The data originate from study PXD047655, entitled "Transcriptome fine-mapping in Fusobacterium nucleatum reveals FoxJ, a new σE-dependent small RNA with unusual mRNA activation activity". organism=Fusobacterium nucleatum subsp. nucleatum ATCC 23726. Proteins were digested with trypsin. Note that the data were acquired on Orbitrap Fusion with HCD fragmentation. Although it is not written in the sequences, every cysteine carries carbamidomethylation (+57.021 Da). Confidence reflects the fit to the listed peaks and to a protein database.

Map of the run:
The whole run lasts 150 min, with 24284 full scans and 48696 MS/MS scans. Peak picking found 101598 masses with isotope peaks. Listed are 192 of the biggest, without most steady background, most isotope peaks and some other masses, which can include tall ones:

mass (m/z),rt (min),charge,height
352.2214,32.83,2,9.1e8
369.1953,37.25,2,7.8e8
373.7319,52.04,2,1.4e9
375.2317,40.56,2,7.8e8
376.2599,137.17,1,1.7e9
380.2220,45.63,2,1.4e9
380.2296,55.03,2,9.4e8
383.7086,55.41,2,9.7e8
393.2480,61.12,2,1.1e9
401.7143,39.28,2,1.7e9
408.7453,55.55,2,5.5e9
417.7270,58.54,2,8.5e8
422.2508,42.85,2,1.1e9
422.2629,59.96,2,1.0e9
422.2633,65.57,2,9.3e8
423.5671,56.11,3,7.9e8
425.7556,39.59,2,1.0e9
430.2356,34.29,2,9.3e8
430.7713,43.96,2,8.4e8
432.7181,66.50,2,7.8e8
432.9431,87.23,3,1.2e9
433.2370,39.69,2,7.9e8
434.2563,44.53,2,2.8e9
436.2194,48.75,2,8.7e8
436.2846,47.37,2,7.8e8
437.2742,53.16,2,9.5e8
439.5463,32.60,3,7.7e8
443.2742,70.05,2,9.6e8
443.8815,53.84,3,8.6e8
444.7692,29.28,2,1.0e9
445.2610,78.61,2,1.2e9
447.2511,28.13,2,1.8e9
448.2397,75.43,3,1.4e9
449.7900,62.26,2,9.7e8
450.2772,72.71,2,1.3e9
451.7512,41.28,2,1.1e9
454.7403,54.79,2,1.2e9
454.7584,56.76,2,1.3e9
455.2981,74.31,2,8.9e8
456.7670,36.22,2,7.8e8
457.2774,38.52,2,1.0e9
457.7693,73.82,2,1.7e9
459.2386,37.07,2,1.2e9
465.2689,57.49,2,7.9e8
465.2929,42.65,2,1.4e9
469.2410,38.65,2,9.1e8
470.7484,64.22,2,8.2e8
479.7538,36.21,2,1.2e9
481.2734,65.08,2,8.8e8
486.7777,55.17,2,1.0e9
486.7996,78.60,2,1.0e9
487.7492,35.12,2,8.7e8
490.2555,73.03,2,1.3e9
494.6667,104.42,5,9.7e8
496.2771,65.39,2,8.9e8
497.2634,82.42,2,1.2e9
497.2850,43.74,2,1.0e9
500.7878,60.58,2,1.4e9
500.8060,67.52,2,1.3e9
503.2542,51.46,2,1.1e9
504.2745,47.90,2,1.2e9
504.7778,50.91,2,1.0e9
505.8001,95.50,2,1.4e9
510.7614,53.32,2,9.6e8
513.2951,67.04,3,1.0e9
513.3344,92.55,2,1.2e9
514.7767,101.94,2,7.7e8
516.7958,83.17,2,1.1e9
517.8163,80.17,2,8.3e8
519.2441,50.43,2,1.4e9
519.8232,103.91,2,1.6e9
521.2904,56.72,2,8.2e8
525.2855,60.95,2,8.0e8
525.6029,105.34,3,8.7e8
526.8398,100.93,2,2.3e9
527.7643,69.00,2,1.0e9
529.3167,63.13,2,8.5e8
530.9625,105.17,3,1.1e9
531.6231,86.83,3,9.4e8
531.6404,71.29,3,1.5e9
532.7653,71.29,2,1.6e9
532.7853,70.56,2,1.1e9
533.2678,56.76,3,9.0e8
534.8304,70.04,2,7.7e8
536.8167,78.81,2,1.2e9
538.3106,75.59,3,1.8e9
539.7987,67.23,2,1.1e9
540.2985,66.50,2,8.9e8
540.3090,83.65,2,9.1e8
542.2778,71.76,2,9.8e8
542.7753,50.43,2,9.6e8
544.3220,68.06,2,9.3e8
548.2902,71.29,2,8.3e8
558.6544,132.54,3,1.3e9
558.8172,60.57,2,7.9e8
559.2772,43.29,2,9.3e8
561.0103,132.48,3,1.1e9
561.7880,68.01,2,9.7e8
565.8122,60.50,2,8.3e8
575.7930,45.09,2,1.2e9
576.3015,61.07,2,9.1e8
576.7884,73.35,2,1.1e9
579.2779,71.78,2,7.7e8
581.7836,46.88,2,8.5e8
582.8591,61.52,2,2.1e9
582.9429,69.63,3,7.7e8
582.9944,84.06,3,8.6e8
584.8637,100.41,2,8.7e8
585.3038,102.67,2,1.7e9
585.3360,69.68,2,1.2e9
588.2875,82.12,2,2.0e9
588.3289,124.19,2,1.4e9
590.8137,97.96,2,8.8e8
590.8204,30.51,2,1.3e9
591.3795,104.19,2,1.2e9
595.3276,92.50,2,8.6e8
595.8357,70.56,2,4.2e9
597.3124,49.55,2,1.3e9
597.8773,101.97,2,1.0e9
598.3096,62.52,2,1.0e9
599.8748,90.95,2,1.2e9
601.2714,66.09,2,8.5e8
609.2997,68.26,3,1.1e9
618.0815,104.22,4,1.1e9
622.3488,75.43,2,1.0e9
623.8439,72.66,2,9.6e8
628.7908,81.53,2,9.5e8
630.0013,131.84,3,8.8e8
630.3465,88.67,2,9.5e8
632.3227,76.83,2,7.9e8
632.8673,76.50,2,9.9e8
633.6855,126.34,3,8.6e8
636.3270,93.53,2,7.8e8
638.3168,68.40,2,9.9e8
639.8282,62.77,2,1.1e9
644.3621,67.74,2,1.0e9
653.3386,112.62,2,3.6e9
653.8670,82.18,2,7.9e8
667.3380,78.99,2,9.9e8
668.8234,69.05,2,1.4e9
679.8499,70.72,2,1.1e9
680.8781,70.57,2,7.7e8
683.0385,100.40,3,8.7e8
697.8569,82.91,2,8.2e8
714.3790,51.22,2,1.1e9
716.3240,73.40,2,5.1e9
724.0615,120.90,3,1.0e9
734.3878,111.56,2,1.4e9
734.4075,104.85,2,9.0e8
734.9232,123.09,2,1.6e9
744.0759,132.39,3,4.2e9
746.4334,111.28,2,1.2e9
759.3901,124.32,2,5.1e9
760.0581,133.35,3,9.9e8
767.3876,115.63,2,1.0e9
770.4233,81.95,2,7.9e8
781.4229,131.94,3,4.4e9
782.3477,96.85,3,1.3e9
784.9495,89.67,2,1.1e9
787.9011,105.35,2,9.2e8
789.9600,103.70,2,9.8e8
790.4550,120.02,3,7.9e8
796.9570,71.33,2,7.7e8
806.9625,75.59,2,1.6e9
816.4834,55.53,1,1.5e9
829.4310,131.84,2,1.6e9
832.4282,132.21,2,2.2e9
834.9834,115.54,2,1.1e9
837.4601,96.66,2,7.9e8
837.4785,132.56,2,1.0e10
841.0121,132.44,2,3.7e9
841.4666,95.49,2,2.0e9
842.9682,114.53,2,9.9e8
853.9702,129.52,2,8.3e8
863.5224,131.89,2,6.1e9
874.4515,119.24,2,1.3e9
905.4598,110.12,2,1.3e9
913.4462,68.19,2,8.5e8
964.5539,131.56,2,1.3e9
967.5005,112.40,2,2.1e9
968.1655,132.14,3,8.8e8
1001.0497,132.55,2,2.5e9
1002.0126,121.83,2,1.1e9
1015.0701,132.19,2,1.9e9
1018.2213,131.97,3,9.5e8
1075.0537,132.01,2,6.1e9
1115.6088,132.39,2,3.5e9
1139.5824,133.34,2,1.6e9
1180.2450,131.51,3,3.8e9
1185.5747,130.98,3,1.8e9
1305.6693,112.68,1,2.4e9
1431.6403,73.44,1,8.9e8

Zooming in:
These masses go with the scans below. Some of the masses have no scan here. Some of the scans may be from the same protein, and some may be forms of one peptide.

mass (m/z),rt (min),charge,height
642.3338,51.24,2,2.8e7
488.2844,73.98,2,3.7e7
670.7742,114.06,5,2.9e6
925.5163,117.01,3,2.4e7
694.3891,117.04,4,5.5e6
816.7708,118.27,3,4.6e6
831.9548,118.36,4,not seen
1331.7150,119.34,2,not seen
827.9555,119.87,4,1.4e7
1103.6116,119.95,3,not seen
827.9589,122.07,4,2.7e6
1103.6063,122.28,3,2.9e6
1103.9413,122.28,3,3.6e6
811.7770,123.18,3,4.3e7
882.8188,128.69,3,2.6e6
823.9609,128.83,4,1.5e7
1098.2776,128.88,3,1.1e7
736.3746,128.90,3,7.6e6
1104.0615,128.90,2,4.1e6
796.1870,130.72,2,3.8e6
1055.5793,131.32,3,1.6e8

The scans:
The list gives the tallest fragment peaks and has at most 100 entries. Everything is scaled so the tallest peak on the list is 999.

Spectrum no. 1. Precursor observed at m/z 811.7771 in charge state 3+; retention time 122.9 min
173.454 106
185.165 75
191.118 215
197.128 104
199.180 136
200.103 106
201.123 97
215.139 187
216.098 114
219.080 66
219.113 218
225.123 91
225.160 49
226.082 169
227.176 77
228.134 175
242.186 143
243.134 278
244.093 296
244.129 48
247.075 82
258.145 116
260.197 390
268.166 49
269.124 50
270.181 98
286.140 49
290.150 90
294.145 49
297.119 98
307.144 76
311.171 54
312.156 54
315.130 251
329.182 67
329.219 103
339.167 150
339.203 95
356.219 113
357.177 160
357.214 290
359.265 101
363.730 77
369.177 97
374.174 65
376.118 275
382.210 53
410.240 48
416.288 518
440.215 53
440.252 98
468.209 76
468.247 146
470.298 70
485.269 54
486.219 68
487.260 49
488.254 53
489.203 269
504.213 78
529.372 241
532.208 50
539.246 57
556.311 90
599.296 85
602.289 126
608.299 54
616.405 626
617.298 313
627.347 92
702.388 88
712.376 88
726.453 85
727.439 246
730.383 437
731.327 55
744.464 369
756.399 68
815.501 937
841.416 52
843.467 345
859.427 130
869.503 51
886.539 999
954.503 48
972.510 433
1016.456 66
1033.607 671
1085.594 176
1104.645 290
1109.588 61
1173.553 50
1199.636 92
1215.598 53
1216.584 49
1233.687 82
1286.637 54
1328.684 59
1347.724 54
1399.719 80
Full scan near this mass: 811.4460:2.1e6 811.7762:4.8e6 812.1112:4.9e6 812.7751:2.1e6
Annotated peaks: 260.197 (y2) | 359.265 (y3) | 416.288 (y4) | 529.372 (y5) | 616.405 (y6) | 744.464 (y7) | 815.501 (y8) | 886.539 (y9) | 1033.607 (y10) | 1104.645 (y11) | 1233.687 (y12) | 1347.724 (y13) | 242.186 (b2) | 357.214 (b3) | 488.254 (b4) | 617.298 (b5) | 730.383 (b6) | 843.467 (b7) | 972.510 (b8) | 1085.594 (b9) | 1199.636 (b10) | 1328.684 (b11) | 1399.719 (b12) | 726.453 (y7-18) | 727.439 (y7-17) | 363.730 (y7-18^2+) | 869.503 (y9-17) | 225.160 (b2-17) | 339.203 (b3-18) | 712.376 (b6-18) | 357.177 (b6-17^2+) | 954.503 (b8-18) | 329.219 (a3) | 702.388 (a6) | 191.118 (internal AF-28) | 199.180 (internal LI-28) | 200.103 (internal AQ) | 201.123 (internal SL) | 215.139 (internal EL-28) | 216.098 (internal QS) | 219.080 (internal DM-28) | 219.113 (internal AF) | 225.123 (internal EL-18) | 226.082 (internal NE-18) | 227.176 (internal LI) | 228.134 (internal LN) | 243.134 (internal EL) | 244.093 (internal NE) | 244.129 (internal KD) | 247.075 (internal DM) | 258.145 (internal SLG) | 270.181 (internal LGV) | 290.150 (internal AFA) | 297.119 (internal NEA-18) | 311.171 (internal QSL-18) | 315.130 (internal NEA) | 329.182 (internal QSL) | 356.219 (internal ELI) | 374.174 (internal MEL) | 376.118 (internal DME) | 486.219 (internal ELNE) | 487.260 (internal MELI) | 489.203 (internal DMEL) | 504.213 (internal KDME)
Candidate sequences: {"LKDMELIELNEAFAAQSLGVIK as its M+1 isotope": 0.90}
Protein: Acetyl-CoA C-acetyltransferase (atoB, D5RE94)

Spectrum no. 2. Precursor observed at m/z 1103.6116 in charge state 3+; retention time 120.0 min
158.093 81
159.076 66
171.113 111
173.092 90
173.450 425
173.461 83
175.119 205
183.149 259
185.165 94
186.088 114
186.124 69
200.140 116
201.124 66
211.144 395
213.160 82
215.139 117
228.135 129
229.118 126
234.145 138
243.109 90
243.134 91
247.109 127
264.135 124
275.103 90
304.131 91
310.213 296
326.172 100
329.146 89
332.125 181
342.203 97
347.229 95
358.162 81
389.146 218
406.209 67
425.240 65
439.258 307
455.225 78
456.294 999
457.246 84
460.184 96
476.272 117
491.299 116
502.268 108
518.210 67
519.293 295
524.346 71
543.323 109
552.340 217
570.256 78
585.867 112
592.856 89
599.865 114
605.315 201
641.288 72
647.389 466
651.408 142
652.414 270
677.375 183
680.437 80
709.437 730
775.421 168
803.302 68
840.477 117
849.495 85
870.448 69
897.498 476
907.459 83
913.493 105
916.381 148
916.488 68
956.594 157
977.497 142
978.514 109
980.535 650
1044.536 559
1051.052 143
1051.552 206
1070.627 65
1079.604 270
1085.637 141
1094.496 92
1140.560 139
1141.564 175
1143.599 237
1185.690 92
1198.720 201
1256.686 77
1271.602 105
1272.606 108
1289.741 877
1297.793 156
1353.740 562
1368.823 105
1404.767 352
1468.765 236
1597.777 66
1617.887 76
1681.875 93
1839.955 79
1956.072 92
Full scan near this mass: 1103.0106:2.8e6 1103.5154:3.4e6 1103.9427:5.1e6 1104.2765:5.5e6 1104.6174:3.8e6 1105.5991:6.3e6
Annotated peaks: 175.119 (y1) | 456.294 (y4) | 652.414 (y6) | 709.437 (y7) | 840.477 (y8) | 897.498 (y9) | 1044.536 (y10) | 1143.599 (y11) | 1256.686 (y12) | 1353.740 (y13) | 677.375 (y13^2+) | 1468.765 (y14) | 1681.875 (y17) | 1839.955 (y19) | 406.209 (b3) | 519.293 (b4) | 647.389 (b5) | 956.594 (b8) | 1085.637 (b9) | 543.323 (b9^2+) | 1198.720 (b10) | 599.865 (b10^2+) | 1297.793 (b11) | 1368.823 (b12) | 1956.072 (b19) | 158.093 (y1-17) | 980.535 (y10-64) | 1079.604 (y11-64) | 1289.741 (y13-64) | 1404.767 (y14-64) | 775.421 (y15-18^2+) | 1617.887 (y17-64) | 502.268 (b4-17) | 491.299 (a4) | 159.076 (internal TG) | 171.113 (internal VA) | 173.092 (internal AT) | 183.149 (internal PL-28) | 185.165 (internal LV-28) | 200.140 (internal NL-28) | 201.124 (internal VE-28) | 211.144 (internal PL) | 213.160 (internal LV) | 215.139 (internal EI-28) | 228.135 (internal NL) | 229.118 (internal VE) | 243.134 (internal EI) | 304.131 (internal VM(ox)G) | 310.213 (internal PLV) | 326.172 (internal DPL) | 329.146 (internal GGVD) | 342.203 (internal LVE) | 425.240 (internal VDPL) | 439.258 (internal PLVE) | 457.246 (internal PLVM(ox)) | 552.340 (internal PLVEI) | 651.408 (internal PLVEIV)
Candidate sequences: {"KYNLKPLVEIVATGTGGVDPLVM(ox)GMGPVPAIR": 0.98}
Protein: Acetyl-CoA C-acetyltransferase (atoB, D5RE94)

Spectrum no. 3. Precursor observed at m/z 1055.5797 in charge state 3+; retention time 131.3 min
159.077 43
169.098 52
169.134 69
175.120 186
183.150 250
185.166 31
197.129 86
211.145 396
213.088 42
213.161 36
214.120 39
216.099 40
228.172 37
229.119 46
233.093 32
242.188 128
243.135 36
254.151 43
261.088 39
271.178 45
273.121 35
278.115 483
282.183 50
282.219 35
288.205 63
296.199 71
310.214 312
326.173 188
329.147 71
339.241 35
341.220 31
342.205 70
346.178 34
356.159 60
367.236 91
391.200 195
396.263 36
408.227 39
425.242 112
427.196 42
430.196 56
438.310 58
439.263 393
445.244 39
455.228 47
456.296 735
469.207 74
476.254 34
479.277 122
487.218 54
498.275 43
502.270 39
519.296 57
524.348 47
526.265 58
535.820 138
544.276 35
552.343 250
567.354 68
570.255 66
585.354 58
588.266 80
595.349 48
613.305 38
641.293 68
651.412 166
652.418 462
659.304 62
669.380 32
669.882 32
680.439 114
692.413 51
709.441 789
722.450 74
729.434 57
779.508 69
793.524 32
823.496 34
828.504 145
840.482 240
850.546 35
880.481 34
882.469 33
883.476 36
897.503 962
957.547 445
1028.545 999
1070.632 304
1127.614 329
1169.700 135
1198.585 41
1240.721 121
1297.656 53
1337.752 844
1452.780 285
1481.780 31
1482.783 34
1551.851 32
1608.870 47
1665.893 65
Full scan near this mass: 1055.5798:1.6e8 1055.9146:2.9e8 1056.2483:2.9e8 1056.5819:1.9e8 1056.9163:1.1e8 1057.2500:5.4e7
Relative to scan 2, the neutral mass is about 144.10 Da lighter. Recurring here: that scan's y1, y4, y6, y7, y8 and y9.
Annotated peaks: 175.120 (y1) | 288.205 (y2) | 456.296 (y4) | 652.418 (y6) | 709.441 (y7) | 840.482 (y8) | 897.503 (y9) | 1028.545 (y10) | 1127.614 (y11) | 1337.752 (y13) | 669.380 (y13^2+) | 1452.780 (y14) | 1551.851 (y15) | 1608.870 (y16) | 1665.893 (y17) | 278.115 (b2) | 391.200 (b3) | 519.296 (b4) | 729.434 (b6) | 828.504 (b7) | 957.547 (b8) | 479.277 (b8^2+) | 1070.632 (b9) | 535.820 (b9^2+) | 1169.700 (b10) | 585.354 (b10^2+) | 271.178 (y2-17) | 692.413 (y7-17) | 880.481 (y9-17) | 261.088 (b2-17) | 502.270 (b4-17) | 159.077 (internal TG) | 169.098 (internal PA) | 169.134 (internal PV-28) | 183.150 (internal PL-28) | 185.166 (internal LV-28) | 197.129 (internal PV) | 211.145 (internal PL) | 213.088 (internal DP) | 213.161 (internal LV) | 214.120 (internal GGV) | 216.099 (internal GTG) | 229.119 (internal VE) | 242.188 (internal LK) | 243.135 (internal EI) | 254.151 (internal GPV) | 273.121 (internal GTGG) | 282.183 (internal PAI) | 310.214 (internal PLV) | 326.173 (internal DPL) | 329.147 (internal GGVD) | 339.241 (internal LKP) | 342.205 (internal LVE) | 425.242 (internal VDPL) | 438.310 (internal KPLV) | 498.275 (internal PLVMG) | 552.343 (internal PLVEI) | 651.412 (internal PLVEIV) | 669.882 (y13^2+ 13C)
Candidate sequences: {"YNLKPLVEIVATGTGGVDPLVMGMGPVPAIR": 0.99}
Protein: Acetyl-CoA C-acetyltransferase (atoB, D5RE94)

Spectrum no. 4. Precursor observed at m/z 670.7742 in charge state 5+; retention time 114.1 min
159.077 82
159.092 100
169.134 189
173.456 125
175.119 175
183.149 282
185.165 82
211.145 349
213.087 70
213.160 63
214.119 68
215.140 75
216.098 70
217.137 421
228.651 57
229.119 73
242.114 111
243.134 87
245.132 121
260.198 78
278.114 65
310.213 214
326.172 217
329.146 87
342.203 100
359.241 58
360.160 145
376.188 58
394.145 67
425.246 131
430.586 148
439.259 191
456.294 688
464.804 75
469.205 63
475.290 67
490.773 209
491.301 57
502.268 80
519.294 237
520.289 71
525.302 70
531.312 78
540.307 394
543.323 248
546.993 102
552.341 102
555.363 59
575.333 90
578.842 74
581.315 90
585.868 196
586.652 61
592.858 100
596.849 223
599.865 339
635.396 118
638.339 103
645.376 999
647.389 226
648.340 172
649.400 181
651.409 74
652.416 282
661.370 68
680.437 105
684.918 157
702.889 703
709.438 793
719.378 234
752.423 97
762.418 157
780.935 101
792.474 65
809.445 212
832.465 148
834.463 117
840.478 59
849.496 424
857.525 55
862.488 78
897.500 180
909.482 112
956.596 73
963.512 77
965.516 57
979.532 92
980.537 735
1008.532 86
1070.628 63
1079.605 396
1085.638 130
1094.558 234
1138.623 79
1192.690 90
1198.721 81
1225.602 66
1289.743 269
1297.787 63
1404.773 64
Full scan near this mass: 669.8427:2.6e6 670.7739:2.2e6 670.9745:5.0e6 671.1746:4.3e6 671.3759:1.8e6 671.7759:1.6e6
Annotated peaks: nothing assigned
Candidate sequences: no reliable match

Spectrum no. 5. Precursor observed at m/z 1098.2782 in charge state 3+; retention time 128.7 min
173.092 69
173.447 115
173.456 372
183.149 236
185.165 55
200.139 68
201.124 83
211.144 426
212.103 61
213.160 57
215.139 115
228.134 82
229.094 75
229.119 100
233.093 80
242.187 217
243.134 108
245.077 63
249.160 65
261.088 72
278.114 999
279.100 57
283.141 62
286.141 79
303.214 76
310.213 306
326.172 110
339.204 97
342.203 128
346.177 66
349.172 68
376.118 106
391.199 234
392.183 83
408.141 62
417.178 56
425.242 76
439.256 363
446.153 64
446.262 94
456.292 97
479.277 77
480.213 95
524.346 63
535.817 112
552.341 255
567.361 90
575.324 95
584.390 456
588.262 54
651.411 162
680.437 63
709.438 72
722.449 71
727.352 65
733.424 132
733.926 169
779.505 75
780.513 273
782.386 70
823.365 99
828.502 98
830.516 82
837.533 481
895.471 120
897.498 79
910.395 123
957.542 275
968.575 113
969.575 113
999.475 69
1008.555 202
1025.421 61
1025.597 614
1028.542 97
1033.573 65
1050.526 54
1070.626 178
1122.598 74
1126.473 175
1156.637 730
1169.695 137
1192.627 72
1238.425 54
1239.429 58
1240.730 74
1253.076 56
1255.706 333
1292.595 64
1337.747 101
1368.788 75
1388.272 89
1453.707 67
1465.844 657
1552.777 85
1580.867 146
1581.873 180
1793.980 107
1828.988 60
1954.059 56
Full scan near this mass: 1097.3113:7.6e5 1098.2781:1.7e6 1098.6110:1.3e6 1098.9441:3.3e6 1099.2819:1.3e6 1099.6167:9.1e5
Relative to scan 3, the neutral mass is about 128.10 Da heavier. The peaks in common include scan 3's b2, b3, b7, b8, b8^2+, b9, b9^2+ and b10. Moved by the same mass: that scan's y1 to 303.214 (y2 here), y4 to 584.390 (y5 here), y6 to 780.513 (y7 here), y7 to 837.533 (y8 here), y8 to 968.575 (y9 here).
Annotated peaks: 303.214 (y2) | 584.390 (y5) | 780.513 (y7) | 837.533 (y8) | 968.575 (y9) | 1025.597 (y10) | 1156.637 (y11) | 1255.706 (y12) | 1368.788 (y13) | 1465.844 (y14) | 733.424 (y14^2+) | 1580.867 (y15) | 1793.980 (y18) | 897.498 (y18^2+) | 278.114 (b2) | 391.199 (b3) | 828.502 (b7) | 957.542 (b8) | 479.277 (b8^2+) | 1070.626 (b9) | 535.817 (b9^2+) | 1169.695 (b10) | 1240.730 (b11) | 200.139 (y3-17^2+) | 567.361 (y5-17) | 261.088 (b2-17) | 173.092 (internal AT) | 183.149 (internal PL-28) | 185.165 (internal LV-28) | 201.124 (internal VE-28) | 211.144 (internal PL) | 213.160 (internal LV) | 215.139 (internal EI-28) | 228.134 (internal NL) | 229.119 (internal VE) | 242.187 (internal LK) | 243.134 (internal EI) | 310.213 (internal PLV) | 326.172 (internal DPL) | 342.203 (internal LVE) | 425.242 (internal VDPL) | 439.256 (internal PLVE) | 552.341 (internal PLVEI) | 651.411 (internal PLVEIV) | 733.926 (y14^2+ 13C) | 969.575 (y9 13C) | 1581.873 (y15 13C)
Candidate sequences: {"YNLKPLVEIVATGTGGVDPLVMGMGPVPAIRK": 0.99}
Protein: Acetyl-CoA C-acetyltransferase (atoB, D5RE94)

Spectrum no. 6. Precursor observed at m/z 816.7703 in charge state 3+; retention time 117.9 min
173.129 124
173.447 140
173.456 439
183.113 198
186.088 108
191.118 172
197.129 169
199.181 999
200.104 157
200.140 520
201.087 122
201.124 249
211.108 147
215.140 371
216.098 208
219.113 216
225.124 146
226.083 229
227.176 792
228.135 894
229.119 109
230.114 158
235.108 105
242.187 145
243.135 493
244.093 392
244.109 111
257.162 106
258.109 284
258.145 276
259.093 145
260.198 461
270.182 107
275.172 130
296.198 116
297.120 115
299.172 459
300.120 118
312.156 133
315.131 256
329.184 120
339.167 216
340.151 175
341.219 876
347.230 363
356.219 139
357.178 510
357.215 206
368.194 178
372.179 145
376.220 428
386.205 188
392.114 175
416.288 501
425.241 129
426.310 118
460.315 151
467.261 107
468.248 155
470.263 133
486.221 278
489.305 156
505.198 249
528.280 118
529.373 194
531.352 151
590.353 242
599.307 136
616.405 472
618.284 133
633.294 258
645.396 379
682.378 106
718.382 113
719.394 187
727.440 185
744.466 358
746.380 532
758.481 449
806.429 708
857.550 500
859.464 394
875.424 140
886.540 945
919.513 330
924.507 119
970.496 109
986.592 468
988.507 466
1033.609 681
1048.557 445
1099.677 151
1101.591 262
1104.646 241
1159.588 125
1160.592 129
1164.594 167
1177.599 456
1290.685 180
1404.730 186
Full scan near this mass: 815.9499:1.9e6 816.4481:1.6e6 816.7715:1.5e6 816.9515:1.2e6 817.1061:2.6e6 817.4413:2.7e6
Annotated peaks: 260.198 (y2) | 416.288 (y4) | 529.373 (y5) | 616.405 (y6) | 744.466 (y7) | 886.540 (y9) | 1033.609 (y10) | 1104.646 (y11) | 242.187 (b2) | 357.215 (b3) | 633.294 (b5) | 746.380 (b6) | 859.464 (b7) | 988.507 (b8) | 1101.591 (b9) | 727.440 (y7-17) | 682.378 (b6-64) | 924.507 (b8-64) | 970.496 (b8-18) | 718.382 (a6) | 258.145 (internal SLG) | 270.182 (internal LGV) | 297.120 (internal NEA-18) | 315.131 (internal NEA) | 329.184 (internal QSL) | 339.167 (internal ELN-18) | 356.219 (internal ELI) | 357.178 (internal ELN) | 386.205 (internal QSLG) | 392.114 (internal DM(ox)E) | 470.263 (internal IELN) | 486.221 (internal ELNE) | 505.198 (internal DM(ox)EL)
Candidate sequences: {"LKDM(ox)ELIELNEAFAAQSLGVIK": 0.99}
Protein: Acetyl-CoA C-acetyltransferase (atoB, D5RE94)

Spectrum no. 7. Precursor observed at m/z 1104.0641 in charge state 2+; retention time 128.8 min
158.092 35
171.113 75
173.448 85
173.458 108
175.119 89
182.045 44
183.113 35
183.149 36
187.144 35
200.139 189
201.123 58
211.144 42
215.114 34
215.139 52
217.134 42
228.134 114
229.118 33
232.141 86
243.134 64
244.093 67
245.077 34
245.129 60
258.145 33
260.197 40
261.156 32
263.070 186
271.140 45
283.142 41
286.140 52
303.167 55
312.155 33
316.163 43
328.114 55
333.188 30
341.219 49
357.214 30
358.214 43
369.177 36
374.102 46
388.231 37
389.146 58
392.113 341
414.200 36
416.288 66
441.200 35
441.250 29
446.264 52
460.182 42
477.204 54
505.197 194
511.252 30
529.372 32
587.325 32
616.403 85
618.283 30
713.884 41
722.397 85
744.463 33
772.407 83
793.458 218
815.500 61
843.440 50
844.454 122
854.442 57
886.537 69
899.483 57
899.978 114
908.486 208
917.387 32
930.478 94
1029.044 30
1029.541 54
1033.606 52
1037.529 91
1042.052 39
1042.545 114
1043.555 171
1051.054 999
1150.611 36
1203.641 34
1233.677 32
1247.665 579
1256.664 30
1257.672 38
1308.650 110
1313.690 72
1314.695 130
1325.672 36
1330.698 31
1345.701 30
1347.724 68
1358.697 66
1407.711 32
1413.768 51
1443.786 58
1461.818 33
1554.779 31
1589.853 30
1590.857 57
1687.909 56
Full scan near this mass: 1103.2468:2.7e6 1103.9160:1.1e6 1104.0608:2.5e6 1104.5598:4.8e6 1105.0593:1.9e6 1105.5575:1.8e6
Against scan 6, the neutral mass is about 241.18 Da lighter. Recurring here: that scan's y2, y4, y5, y6, y7, y9 and y10. Shifted by that mass: that scan's b5 to 392.113 (b3 here), b6 to 505.197 (b4 here), b7 to 618.283 (b5 here).
Annotated peaks: 260.197 (y2) | 416.288 (y4) | 529.372 (y5) | 616.403 (y6) | 744.463 (y7) | 815.500 (y8) | 886.537 (y9) | 1033.606 (y10) | 1233.677 (y12) | 1347.724 (y13) | 1589.853 (y15) | 263.070 (b2) | 392.113 (b3) | 505.197 (b4) | 618.283 (b5) | 1330.698 (y13-17) | 1443.786 (y14-17) | 722.397 (y14-17^2+) | 328.114 (b3-64) | 374.102 (b3-18) | 441.200 (b4-64) | 477.204 (a4) | 258.145 (internal SLG) | 271.140 (internal AAQ) | 357.214 (internal SLGV)
Candidate sequences: {"DM(ox)ELIELNEAFAAQSLGVIK": 0.99}
Protein: Acetyl-CoA C-acetyltransferase (atoB, D5RE94)
Another precursor seems to contribute: NILEETKVDPANIDEVIVGNVLSAGQAQGVGR [z=3] - 175.119 (y1) | 228.134 (b2) | 232.141 (y2) | 341.219 (b3) | 388.231 (y4) | 587.325 (y6) | 772.407 (y8) | 843.440 (y9) | 930.478 (y10) | 1042.545 (b9) | 1043.555 (y11) | 1313.690 (y14)

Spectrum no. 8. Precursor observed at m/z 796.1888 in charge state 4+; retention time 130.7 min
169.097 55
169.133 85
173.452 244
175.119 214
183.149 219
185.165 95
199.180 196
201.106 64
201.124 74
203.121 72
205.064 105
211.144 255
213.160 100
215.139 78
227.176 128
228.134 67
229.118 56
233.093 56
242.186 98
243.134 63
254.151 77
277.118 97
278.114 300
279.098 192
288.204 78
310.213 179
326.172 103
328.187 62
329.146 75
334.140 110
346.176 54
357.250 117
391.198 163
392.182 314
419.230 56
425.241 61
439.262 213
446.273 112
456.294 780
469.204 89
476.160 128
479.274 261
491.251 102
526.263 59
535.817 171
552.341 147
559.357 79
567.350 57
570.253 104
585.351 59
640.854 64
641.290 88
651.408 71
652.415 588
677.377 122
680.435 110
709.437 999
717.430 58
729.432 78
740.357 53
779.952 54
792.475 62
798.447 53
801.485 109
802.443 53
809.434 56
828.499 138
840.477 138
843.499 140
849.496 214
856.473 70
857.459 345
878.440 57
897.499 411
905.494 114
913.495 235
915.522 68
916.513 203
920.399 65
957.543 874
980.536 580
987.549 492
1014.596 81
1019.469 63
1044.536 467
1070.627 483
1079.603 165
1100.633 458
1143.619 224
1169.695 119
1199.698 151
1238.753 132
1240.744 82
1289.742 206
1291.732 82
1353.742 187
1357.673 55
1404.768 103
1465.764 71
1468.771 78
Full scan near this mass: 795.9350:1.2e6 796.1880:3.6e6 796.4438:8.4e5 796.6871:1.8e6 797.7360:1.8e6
Annotated peaks: 175.119 (y1) | 288.204 (y2) | 456.294 (y4) | 652.415 (y6) | 709.437 (y7) | 840.477 (y8) | 897.499 (y9) | 1044.536 (y10) | 1353.742 (y13) | 677.377 (y13^2+) | 1468.771 (y14) | 278.114 (b2) | 391.198 (b3) | 729.432 (b6) | 828.499 (b7) | 957.543 (b8) | 479.274 (b8^2+) | 1070.627 (b9) | 535.817 (b9^2+) | 1169.695 (b10) | 585.351 (b10^2+) | 1240.744 (b11) | 980.536 (y10-64) | 1079.603 (y11-64) | 1289.742 (y13-64) | 1404.768 (y14-64) | 798.447 (b16-18^2+) | 905.494 (b18-18^2+) | 169.097 (internal PA) | 183.149 (internal PL-28) | 185.165 (internal LV-28) | 201.124 (internal VE-28) | 205.064 (internal M(ox)G) | 211.144 (internal PL) | 213.160 (internal LV) | 215.139 (internal EI-28) | 228.134 (internal NL) | 229.118 (internal VE) | 242.186 (internal LK) | 243.134 (internal EI) | 254.151 (internal GPV) | 310.213 (internal PLV) | 326.172 (internal DPL) | 329.146 (internal GGVD) | 425.241 (internal VDPL) | 552.341 (internal PLVEI) | 651.408 (internal PLVEIV)
Candidate sequences: {"YNLKPLVEIVATGTGGVDPLVM(ox)GMGPVPAIR as its M+1 isotope": 0.75, "YNLKPLVEIVATGTGGVDPLVMGM(ox)GPVPAIR as its M+1 isotope": 0.20}
Protein: Acetyl-CoA C-acetyltransferase (atoB, D5RE94)

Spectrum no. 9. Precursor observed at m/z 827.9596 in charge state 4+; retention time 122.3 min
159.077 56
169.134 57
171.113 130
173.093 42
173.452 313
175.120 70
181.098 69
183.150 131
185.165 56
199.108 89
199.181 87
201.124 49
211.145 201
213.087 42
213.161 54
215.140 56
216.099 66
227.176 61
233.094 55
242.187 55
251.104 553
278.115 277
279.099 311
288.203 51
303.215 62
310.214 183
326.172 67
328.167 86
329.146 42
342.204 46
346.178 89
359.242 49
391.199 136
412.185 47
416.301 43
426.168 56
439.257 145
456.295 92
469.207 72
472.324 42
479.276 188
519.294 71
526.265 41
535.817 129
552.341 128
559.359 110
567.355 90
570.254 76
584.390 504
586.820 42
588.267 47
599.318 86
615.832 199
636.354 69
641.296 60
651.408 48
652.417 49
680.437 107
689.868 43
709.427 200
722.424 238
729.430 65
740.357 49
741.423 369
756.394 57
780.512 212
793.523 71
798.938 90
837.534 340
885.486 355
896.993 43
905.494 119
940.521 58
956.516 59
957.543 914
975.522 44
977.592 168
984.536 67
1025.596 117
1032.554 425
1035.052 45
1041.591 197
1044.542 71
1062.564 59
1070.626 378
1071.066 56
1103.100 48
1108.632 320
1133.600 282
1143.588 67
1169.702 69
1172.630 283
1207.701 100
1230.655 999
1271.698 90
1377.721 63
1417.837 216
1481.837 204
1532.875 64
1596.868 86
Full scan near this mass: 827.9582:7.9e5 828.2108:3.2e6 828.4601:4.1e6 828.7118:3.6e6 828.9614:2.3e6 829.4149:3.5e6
Relative to scan 5, the neutral mass is about 16.00 Da heavier. The peaks in common include scan 5's b8^2+, b9, b9^2+, b10, y2, y5, y7 and y8. Shifted by that mass, divided by the ion's charge: scan 5's y10 to 1041.591, y11 to 1172.630, y12 to 1271.698, y14 to 1481.837, y14^2+ to 741.423.
Annotated peaks: 303.215 (y2) | 416.301 (y3) | 584.390 (y5) | 780.512 (y7) | 837.534 (y8) | 1041.591 (y10) | 1172.630 (y11) | 586.820 (y11^2+) | 1271.698 (y12) | 636.354 (y12^2+) | 1481.837 (y14) | 741.423 (y14^2+) | 1596.868 (y15) | 798.938 (y15^2+) | 905.494 (y18^2+) | 984.536 (y20^2+) | 1035.052 (y21^2+) | 278.115 (b2) | 391.199 (b3) | 519.294 (b4) | 729.430 (b6) | 957.543 (b8) | 479.276 (b8^2+) | 1070.626 (b9) | 535.817 (b9^2+) | 1169.702 (b10) | 977.592 (y10-64) | 1108.632 (y11-64) | 1207.701 (y12-64) | 1417.837 (y14-64) | 709.427 (y14-64^2+) | 1532.875 (y15-64) | 975.522 (y20-18^2+) | 599.318 (b5-17) | 940.521 (b8-17) | 216.099 (internal GTG) | 310.214 (internal PLV) | 326.172 (internal DPL) | 329.146 (internal GGVD) | 342.204 (internal LVE) | 439.257 (internal PLVE) | 552.341 (internal PLVEI) | 651.408 (internal PLVEIV)
Candidate sequences: {"YNLKPLVEIVATGTGGVDPLVMGM(ox)GPVPAIRK": 0.80, "YNLKPLVEIVATGTGGVDPLVM(ox)GMGPVPAIRK": 0.20}
Protein: Acetyl-CoA C-acetyltransferase (atoB, D5RE94)
Another precursor seems to contribute: DYFPTFYYSLALR [z=2] - 175.120 (y1) | 279.099 (b2) | 288.203 (y2) | 359.242 (y3) | 426.168 (b3) | 472.324 (y4) | 559.359 (y5) | 722.424 (y6) | 885.486 (y7) | 1032.554 (y8) | 1133.600 (y9) | 1230.655 (y10) | 1377.721 (y11)

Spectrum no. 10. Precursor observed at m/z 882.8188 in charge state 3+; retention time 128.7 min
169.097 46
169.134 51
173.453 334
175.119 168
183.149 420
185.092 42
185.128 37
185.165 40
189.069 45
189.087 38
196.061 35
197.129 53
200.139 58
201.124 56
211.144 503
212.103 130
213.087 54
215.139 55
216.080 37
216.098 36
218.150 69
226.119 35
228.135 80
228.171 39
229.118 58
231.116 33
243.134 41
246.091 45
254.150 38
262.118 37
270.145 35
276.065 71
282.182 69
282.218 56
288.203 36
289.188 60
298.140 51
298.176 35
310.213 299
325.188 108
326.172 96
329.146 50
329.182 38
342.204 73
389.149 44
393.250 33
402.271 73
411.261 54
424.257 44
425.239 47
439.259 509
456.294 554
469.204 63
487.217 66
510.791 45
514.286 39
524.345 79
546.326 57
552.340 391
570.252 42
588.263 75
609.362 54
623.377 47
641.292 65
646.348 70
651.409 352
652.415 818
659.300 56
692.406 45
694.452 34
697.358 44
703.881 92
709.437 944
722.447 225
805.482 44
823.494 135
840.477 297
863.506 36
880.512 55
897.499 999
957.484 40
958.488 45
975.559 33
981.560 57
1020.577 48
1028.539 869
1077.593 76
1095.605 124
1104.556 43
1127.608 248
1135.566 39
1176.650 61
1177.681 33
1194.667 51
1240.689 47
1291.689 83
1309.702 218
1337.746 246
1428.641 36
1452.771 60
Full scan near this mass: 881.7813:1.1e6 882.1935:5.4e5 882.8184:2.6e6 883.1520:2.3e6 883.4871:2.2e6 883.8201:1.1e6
Compared with scan 3, the neutral mass is about 518.28 Da lighter. Shared peaks include that scan's y6, y7, y8, y9, y10, y11, y13 and y14. Shifted by that mass: scan 3's b7 to 310.213 (b3 here), b8 to 439.259 (b4 here), b9 to 552.340 (b5 here), b10 to 651.409 (b6 here).
Annotated peaks: 175.119 (y1) | 288.203 (y2) | 456.294 (y4) | 652.415 (y6) | 709.437 (y7) | 840.477 (y8) | 897.499 (y9) | 1028.539 (y10) | 1127.608 (y11) | 1240.689 (y12) | 1337.746 (y13) | 1452.771 (y14) | 211.144 (b2) | 310.213 (b3) | 439.259 (b4) | 552.340 (b5) | 651.409 (b6) | 722.447 (b7) | 823.494 (b8) | 880.512 (b9) | 981.560 (b10) | 1095.605 (b12) | 1194.667 (b13) | 1309.702 (b14) | 692.406 (y7-17) | 805.482 (b8-18) | 1020.577 (b11-18) | 1077.593 (b12-18) | 1291.689 (b14-18) | 183.149 (a2) | 282.218 (a3) | 411.261 (a4) | 524.345 (a5) | 694.452 (a7) | 169.097 (internal PA) | 169.134 (internal PV-28) | 185.092 (internal DP-28) | 185.128 (internal AI) | 189.069 (internal MG) | 197.129 (internal PV) | 201.124 (internal VE-28) | 213.087 (internal DP) | 215.139 (internal EI-28) | 216.098 (internal GTG) | 229.118 (internal VE) | 231.116 (internal VM) | 243.134 (internal EI) | 246.091 (internal GMG) | 254.150 (internal GPV) | 282.182 (internal PAI) | 326.172 (internal DPL) | 329.146 (internal GGVD) | 329.182 (internal VATG) | 342.204 (internal LVE) | 425.239 (internal VDPL)
Candidate sequences: {"PLVEIVATGTGGVDPLVMGMGPVPAIR": 0.99}
Protein: Acetyl-CoA C-acetyltransferase (atoB, D5RE94)

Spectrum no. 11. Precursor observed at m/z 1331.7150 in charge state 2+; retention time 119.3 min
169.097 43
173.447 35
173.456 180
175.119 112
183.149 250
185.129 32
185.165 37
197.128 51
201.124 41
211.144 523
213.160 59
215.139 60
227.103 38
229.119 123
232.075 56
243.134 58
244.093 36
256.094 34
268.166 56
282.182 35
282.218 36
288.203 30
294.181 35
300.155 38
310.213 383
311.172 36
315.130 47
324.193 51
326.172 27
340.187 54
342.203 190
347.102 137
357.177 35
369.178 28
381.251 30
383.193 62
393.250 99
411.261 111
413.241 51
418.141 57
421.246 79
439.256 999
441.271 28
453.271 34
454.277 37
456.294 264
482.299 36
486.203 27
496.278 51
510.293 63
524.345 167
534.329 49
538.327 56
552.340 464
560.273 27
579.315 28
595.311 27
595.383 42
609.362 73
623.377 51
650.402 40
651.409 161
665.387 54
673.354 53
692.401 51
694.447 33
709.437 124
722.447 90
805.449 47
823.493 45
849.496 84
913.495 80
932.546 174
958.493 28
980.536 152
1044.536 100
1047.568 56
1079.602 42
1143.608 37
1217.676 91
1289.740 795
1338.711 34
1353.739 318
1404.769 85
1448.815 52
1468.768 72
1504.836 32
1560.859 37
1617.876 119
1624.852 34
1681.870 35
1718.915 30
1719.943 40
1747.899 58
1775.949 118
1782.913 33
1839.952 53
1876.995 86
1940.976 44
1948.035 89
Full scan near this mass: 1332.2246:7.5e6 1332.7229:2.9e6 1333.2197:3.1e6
Relative to scan 10, the neutral mass is about 15.98 Da heavier. The peaks in common include scan 10's b5, b6, b7, b8, y1, y2, y4 and y7. Moved by the same mass: scan 10's y9 to 913.495, y10 to 1044.536, y11 to 1143.608, y13 to 1353.739, y14 to 1468.768.
Annotated peaks: 175.119 (y1) | 288.203 (y2) | 456.294 (y4) | 709.437 (y7) | 913.495 (y9) | 1044.536 (y10) | 1143.608 (y11) | 1353.739 (y13) | 1468.768 (y14) | 1624.852 (y16) | 1681.870 (y17) | 1782.913 (y18) | 1839.952 (y19) | 211.144 (b2) | 310.213 (b3) | 439.256 (b4) | 552.340 (b5) | 651.409 (b6) | 722.447 (b7) | 823.493 (b8) | 849.496 (y9-64) | 980.536 (y10-64) | 1079.602 (y11-64) | 1289.740 (y13-64) | 1404.769 (y14-64) | 1560.859 (y16-64) | 1617.876 (y17-64) | 1775.949 (y19-64) | 1876.995 (y20-64) | 1948.035 (y21-64) | 421.246 (b4-18) | 534.329 (b5-18) | 183.149 (a2) | 282.218 (a3) | 411.261 (a4) | 524.345 (a5) | 694.447 (a7) | 169.097 (internal PA) | 185.129 (internal AI) | 185.165 (internal LV-28) | 197.128 (internal PV) | 201.124 (internal VE-28) | 213.160 (internal LV) | 215.139 (internal EI-28) | 229.119 (internal VE) | 243.134 (internal EI) | 268.166 (internal VPA) | 282.182 (internal PAI) | 294.181 (internal PVP) | 324.193 (internal LVE-18) | 326.172 (internal DPL) | 342.203 (internal LVE) | 369.178 (internal GVDP) | 381.251 (internal VPAI) | 413.241 (internal EIVA) | 441.271 (internal VEIV)
Candidate sequences: {"PLVEIVATGTGGVDPLVMGM(ox)GPVPAIR": 0.95}
Protein: Acetyl-CoA C-acetyltransferase (atoB, D5RE94)

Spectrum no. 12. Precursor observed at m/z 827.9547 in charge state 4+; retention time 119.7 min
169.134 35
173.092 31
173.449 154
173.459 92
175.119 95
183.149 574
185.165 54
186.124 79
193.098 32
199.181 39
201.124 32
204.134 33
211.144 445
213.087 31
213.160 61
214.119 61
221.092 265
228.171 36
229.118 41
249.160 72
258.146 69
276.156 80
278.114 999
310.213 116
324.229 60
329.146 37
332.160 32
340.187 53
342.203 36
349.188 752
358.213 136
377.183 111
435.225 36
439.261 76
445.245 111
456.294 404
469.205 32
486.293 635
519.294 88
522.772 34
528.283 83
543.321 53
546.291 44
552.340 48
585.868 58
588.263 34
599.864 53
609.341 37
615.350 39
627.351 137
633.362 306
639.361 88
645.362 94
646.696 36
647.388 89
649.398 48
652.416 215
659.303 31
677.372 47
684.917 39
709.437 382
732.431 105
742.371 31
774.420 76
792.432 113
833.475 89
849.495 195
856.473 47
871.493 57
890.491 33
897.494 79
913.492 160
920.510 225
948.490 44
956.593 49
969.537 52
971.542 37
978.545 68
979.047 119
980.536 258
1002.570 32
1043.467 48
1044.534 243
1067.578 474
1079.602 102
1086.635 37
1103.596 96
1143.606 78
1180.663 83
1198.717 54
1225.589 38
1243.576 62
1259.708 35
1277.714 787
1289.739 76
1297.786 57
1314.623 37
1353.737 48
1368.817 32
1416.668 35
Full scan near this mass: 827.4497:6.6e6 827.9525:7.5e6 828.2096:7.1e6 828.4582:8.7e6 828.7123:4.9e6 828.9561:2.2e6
The same neutral mass as scan 2, in a different charge state and at about the same time. A modification may sit on another residue here, which would move the fragments between the two sites. The peaks in common include that scan's y1, y4, y6, y7, y10, y11, y13 and y13^2+.
Annotated peaks: 175.119 (y1) | 456.294 (y4) | 652.416 (y6) | 709.437 (y7) | 856.473 (y8) | 913.492 (y9) | 1044.534 (y10) | 522.772 (y10^2+) | 1143.606 (y11) | 1353.737 (y13) | 677.372 (y13^2+) | 519.294 (b4) | 647.388 (b5) | 956.593 (b8) | 543.321 (b9^2+) | 1198.717 (b10) | 599.864 (b10^2+) | 1297.786 (b11) | 649.398 (b11^2+) | 1368.817 (b12) | 684.917 (b12^2+) | 871.493 (b17^2+) | 978.545 (b19^2+) | 849.495 (y9-64) | 980.536 (y10-64) | 1079.602 (y11-64) | 1289.739 (y13-64) | 1103.596 (y23-18^2+) | 969.537 (b19-18^2+) | 214.119 (internal GGV) | 310.213 (internal PLV) | 329.146 (internal GGVD) | 342.203 (internal LVE) | 552.340 (internal PLVEI) | 979.047 (b19^2+ 13C)
Candidate sequences: {"KYNLKPLVEIVATGTGGVDPLVMGM(ox)GPVPAIR": 0.90}
Protein: Acetyl-CoA C-acetyltransferase (atoB, D5RE94)
Another precursor seems to contribute: YGGVPIFSTVFPIEK [z=2] - 221.092 (b2) | 276.156 (y2) | 278.114 (b3) | 377.183 (b4) | 486.293 (y4) | 633.362 (y5) | 732.431 (y6) | 833.475 (y7) | 920.510 (y8) | 1067.578 (y9) | 1180.663 (y10) | 1277.714 (y11)

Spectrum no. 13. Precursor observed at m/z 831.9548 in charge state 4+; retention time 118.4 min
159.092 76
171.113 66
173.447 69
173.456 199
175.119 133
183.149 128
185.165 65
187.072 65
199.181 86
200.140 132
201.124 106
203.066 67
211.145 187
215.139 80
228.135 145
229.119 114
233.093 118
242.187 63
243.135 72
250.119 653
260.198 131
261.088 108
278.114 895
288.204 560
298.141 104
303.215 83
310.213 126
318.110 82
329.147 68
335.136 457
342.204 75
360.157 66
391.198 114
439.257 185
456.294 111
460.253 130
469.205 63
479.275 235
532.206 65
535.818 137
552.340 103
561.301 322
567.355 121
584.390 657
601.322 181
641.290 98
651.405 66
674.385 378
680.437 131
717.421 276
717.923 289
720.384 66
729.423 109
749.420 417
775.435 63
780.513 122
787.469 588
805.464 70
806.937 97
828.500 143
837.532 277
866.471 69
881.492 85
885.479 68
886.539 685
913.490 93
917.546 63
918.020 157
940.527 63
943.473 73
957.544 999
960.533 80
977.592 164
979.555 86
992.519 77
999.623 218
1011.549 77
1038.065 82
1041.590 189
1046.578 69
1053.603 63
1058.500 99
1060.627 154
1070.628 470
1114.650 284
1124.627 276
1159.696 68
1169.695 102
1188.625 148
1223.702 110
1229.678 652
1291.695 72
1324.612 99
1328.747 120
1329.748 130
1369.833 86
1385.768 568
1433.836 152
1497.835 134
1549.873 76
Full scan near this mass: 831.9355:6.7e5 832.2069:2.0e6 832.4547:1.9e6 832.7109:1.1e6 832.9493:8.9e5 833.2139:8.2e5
Against scan 5, the neutral mass is about 31.98 Da heavier. Recurring here: scan 5's b8^2+, b9, b9^2+, b10, y2, y5, y7 and y8. Shifted by that mass, divided by the ion's charge: scan 5's y11 to 1188.625, y14 to 1497.835, y14^2+ to 749.420, y18^2+ to 913.490.
Annotated peaks: 303.215 (y2) | 584.390 (y5) | 780.513 (y7) | 837.532 (y8) | 1041.590 (y10) | 1188.625 (y11) | 1497.835 (y14) | 749.420 (y14^2+) | 806.937 (y15^2+) | 913.490 (y18^2+) | 992.519 (y20^2+) | 278.114 (b2) | 391.198 (b3) | 828.500 (b7) | 957.544 (b8) | 479.275 (b8^2+) | 1070.628 (b9) | 535.818 (b9^2+) | 1169.695 (b10) | 200.140 (y3-17^2+) | 977.592 (y10-64) | 1124.627 (y11-64) | 1433.836 (y14-64) | 717.421 (y14-64^2+) | 881.492 (y18-64^2+) | 261.088 (b2-17) | 1053.603 (b9-17) | 1223.702 (b11-17) | 250.119 (a2) | 310.213 (internal PLV) | 329.147 (internal GGVD) | 342.204 (internal LVE) | 439.257 (internal PLVE) | 552.340 (internal PLVEI) | 651.405 (internal PLVEIV) | 717.923 (y14-64^2+ 13C)
Candidate sequences: {"YNLKPLVEIVATGTGGVDPLVM(ox)GM(ox)GPVPAIRK": 0.99}
Protein: Acetyl-CoA C-acetyltransferase (atoB, D5RE94)

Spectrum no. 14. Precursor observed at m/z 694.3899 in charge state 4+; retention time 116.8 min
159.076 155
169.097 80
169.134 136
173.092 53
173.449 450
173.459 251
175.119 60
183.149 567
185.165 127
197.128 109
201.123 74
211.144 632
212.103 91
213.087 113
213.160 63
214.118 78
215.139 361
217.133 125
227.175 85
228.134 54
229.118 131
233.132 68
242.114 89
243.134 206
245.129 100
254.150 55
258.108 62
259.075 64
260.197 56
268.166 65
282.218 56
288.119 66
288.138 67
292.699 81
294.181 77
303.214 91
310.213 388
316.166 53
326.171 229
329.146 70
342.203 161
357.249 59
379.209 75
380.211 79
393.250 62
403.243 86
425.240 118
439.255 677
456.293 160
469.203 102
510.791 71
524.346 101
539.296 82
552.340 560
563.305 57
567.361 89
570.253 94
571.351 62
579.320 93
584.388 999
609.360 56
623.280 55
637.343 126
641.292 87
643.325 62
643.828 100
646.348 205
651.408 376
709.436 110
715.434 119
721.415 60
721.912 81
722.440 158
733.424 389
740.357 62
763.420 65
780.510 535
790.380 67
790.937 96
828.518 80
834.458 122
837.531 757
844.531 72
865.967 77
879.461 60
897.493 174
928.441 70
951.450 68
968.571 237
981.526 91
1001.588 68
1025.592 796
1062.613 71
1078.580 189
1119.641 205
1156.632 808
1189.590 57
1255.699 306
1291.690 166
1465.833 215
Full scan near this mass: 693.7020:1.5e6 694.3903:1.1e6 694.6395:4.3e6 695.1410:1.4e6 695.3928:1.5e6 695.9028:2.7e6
Against scan 10, this peptide measures about 128.10 Da heavier. Recurring here: scan 10's b2, b3, b4, b5, b6 and b7. Shifted by that mass: scan 10's y1 to 303.214 (y2 here), y4 to 584.388 (y5 here), y6 to 780.510 (y7 here), y7 to 837.531 (y8 here), y8 to 968.571 (y9 here).
Annotated peaks: 303.214 (y2) | 584.388 (y5) | 292.699 (y5^2+) | 780.510 (y7) | 837.531 (y8) | 968.571 (y9) | 1025.592 (y10) | 1156.632 (y11) | 1255.699 (y12) | 1465.833 (y14) | 733.424 (y14^2+) | 790.937 (y15^2+) | 897.493 (y18^2+) | 211.144 (b2) | 310.213 (b3) | 439.255 (b4) | 552.340 (b5) | 651.408 (b6) | 722.440 (b7) | 567.361 (y5-17) | 1291.690 (b14-18) | 183.149 (a2) | 282.218 (a3) | 524.346 (a5) | 159.076 (internal TG) | 169.097 (internal PA) | 169.134 (internal PV-28) | 173.092 (internal AT) | 185.165 (internal LV-28) | 197.128 (internal PV) | 201.123 (internal VE-28) | 213.087 (internal DP) | 213.160 (internal LV) | 214.118 (internal GGV) | 215.139 (internal EI-28) | 229.118 (internal VE) | 243.134 (internal EI) | 254.150 (internal GPV) | 268.166 (internal VPA) | 288.138 (internal VMG) | 294.181 (internal PVP) | 326.171 (internal DPL) | 329.146 (internal GGVD) | 342.203 (internal LVE) | 425.240 (internal VDPL)
Candidate sequences: {"PLVEIVATGTGGVDPLVMGMGPVPAIRK": 0.99}
Protein: Acetyl-CoA C-acetyltransferase (atoB, D5RE94)

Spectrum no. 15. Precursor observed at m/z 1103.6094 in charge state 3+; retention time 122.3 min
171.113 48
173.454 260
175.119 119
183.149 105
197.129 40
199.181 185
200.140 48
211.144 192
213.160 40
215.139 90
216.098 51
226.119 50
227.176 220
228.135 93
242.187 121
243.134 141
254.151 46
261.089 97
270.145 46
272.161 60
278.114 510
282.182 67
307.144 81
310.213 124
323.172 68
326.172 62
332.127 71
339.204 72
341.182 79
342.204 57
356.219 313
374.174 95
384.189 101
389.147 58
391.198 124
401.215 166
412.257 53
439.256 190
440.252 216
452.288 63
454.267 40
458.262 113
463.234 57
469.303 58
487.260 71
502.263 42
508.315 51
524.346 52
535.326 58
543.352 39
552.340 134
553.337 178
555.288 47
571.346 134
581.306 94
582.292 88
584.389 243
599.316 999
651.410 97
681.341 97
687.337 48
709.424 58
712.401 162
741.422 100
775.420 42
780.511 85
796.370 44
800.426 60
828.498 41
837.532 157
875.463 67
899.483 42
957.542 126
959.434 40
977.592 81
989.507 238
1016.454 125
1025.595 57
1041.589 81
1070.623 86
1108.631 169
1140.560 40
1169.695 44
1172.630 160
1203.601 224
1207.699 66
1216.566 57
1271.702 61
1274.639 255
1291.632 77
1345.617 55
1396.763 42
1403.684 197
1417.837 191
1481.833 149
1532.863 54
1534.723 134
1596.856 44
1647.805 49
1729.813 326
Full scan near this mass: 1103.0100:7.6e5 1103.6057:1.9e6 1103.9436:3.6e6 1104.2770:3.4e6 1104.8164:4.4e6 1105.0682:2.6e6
Annotated peaks: 584.389 (y5) | 780.511 (y7) | 837.532 (y8) | 1041.589 (y10) | 1172.630 (y11) | 1271.702 (y12) | 1481.833 (y14) | 741.422 (y14^2+) | 1596.856 (y15) | 278.114 (b2) | 391.198 (b3) | 828.498 (b7) | 957.542 (b8) | 1070.623 (b9) | 1169.695 (b10) | 200.140 (y3-17^2+) | 977.592 (y10-64) | 1108.631 (y11-64) | 1207.699 (y12-64) | 1417.837 (y14-64) | 709.424 (y14-64^2+) | 1532.863 (y15-64) | 261.089 (b2-17) | 374.174 (b3-17) | 502.263 (b4-17) | 599.316 (b5-17) | 712.401 (b6-17) | 216.098 (internal GTG) | 254.151 (internal GPV) | 272.161 (internal VAT) | 282.182 (internal PAI) | 310.213 (internal PLV) | 326.172 (internal DPL) | 342.204 (internal LVE) | 439.256 (internal PLVE) | 552.340 (internal PLVEI) | 651.410 (internal PLVEIV)
Candidate sequences: {"YNLKPLVEIVATGTGGVDPLVMGM(ox)GPVPAIRK": 0.45, "YNLKPLVEIVATGTGGVDPLVM(ox)GMGPVPAIRK": 0.45}
Protein: Acetyl-CoA C-acetyltransferase (atoB, D5RE94)

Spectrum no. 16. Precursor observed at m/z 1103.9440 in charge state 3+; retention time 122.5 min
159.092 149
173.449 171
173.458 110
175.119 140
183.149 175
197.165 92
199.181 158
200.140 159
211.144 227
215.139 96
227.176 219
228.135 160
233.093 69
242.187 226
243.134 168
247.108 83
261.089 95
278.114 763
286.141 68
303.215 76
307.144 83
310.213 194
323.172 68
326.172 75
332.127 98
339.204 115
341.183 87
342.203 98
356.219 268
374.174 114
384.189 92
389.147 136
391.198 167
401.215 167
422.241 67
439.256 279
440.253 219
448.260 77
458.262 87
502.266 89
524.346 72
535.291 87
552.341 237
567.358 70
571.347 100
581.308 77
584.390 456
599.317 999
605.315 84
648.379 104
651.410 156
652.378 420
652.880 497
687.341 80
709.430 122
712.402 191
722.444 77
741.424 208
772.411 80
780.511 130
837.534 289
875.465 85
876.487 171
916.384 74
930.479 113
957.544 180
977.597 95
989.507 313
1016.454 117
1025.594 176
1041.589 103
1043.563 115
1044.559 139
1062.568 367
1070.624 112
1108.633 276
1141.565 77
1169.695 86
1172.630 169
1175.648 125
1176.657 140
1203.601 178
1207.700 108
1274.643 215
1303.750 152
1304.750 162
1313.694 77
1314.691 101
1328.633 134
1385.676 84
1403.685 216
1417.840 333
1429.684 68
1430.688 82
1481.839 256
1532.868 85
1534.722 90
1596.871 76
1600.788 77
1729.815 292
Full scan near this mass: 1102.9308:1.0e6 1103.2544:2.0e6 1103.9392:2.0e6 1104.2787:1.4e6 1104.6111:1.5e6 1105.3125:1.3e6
Annotated peaks: 303.215 (y2) | 584.390 (y5) | 780.511 (y7) | 837.534 (y8) | 1025.594 (y10) | 1172.630 (y11) | 1481.839 (y14) | 741.424 (y14^2+) | 1596.871 (y15) | 278.114 (b2) | 391.198 (b3) | 957.544 (b8) | 1070.624 (b9) | 1169.695 (b10) | 1313.694 (b26^2+) | 200.140 (y3-17^2+) | 567.358 (y5-17) | 1108.633 (y11-64) | 1207.700 (y12-64) | 1417.840 (y14-64) | 1532.868 (y15-64) | 261.089 (b2-17) | 374.174 (b3-17) | 502.266 (b4-17) | 599.317 (b5-17) | 712.402 (b6-17) | 310.213 (internal PLV) | 326.172 (internal DPL) | 342.203 (internal LVE) | 439.256 (internal PLVE) | 552.341 (internal PLVEI) | 651.410 (internal PLVEIV)
Candidate sequences: {"YNLKPLVEIVATGTGGVDPLVM(ox)GMGPVPAIRK as its M+1 isotope": 0.60, "YNLKPLVEIVATGTGGVDPLVMGM(ox)GPVPAIRK as its M+1 isotope": 0.30}
Protein: Acetyl-CoA C-acetyltransferase (atoB, D5RE94)

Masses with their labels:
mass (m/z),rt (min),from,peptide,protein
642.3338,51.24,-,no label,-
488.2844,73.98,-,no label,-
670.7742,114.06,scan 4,no label,-
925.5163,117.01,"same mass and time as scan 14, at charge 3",PLVEIVATGTGGVDPLVMGMGPVPAIRK,atoB
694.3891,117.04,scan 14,PLVEIVATGTGGVDPLVMGMGPVPAIRK,atoB
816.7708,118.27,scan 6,LKDM(ox)ELIELNEAFAAQSLGVIK,atoB
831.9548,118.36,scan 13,YNLKPLVEIVATGTGGVDPLVM(ox)GM(ox)GPVPAIRK,atoB
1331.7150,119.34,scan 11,PLVEIVATGTGGVDPLVMGM(ox)GPVPAIR,atoB
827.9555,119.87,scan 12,KYNLKPLVEIVATGTGGVDPLVMGM(ox)GPVPAIR,atoB
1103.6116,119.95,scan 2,KYNLKPLVEIVATGTGGVDPLVM(ox)GMGPVPAIR,atoB
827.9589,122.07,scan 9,YNLKPLVEIVATGTGGVDPLVMGM(ox)GPVPAIRK (site uncertain),atoB
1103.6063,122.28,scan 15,YNLKPLVEIVATGTGGVDPLVMGM(ox)GPVPAIRK (site uncertain),atoB
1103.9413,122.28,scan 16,YNLKPLVEIVATGTGGVDPLVM(ox)GMGPVPAIRK as its M+1 isotope (site uncertain),atoB
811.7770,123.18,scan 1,LKDMELIELNEAFAAQSLGVIK as its M+1 isotope,atoB
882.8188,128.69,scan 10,PLVEIVATGTGGVDPLVMGMGPVPAIR,atoB
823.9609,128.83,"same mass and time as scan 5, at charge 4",YNLKPLVEIVATGTGGVDPLVMGMGPVPAIRK,atoB
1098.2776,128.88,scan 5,YNLKPLVEIVATGTGGVDPLVMGMGPVPAIRK,atoB
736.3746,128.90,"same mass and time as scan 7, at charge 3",DM(ox)ELIELNEAFAAQSLGVIK,atoB
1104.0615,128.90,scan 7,DM(ox)ELIELNEAFAAQSLGVIK,atoB
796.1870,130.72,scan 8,YNLKPLVEIVATGTGGVDPLVM(ox)GMGPVPAIR as its M+1 isotope (site uncertain),atoB
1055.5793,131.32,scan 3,YNLKPLVEIVATGTGGVDPLVMGMGPVPAIR,atoB

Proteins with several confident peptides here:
- Scans 1, 2, 3, 5, 6, 7, 8, 9, 10, 11, 12, 13, 14, 15 and 16: 7 peptides of Acetyl-CoA C-acetyltransferase (atoB, D5RE94). These scans cover residues 267-299 and 308-329 of its 402 residues.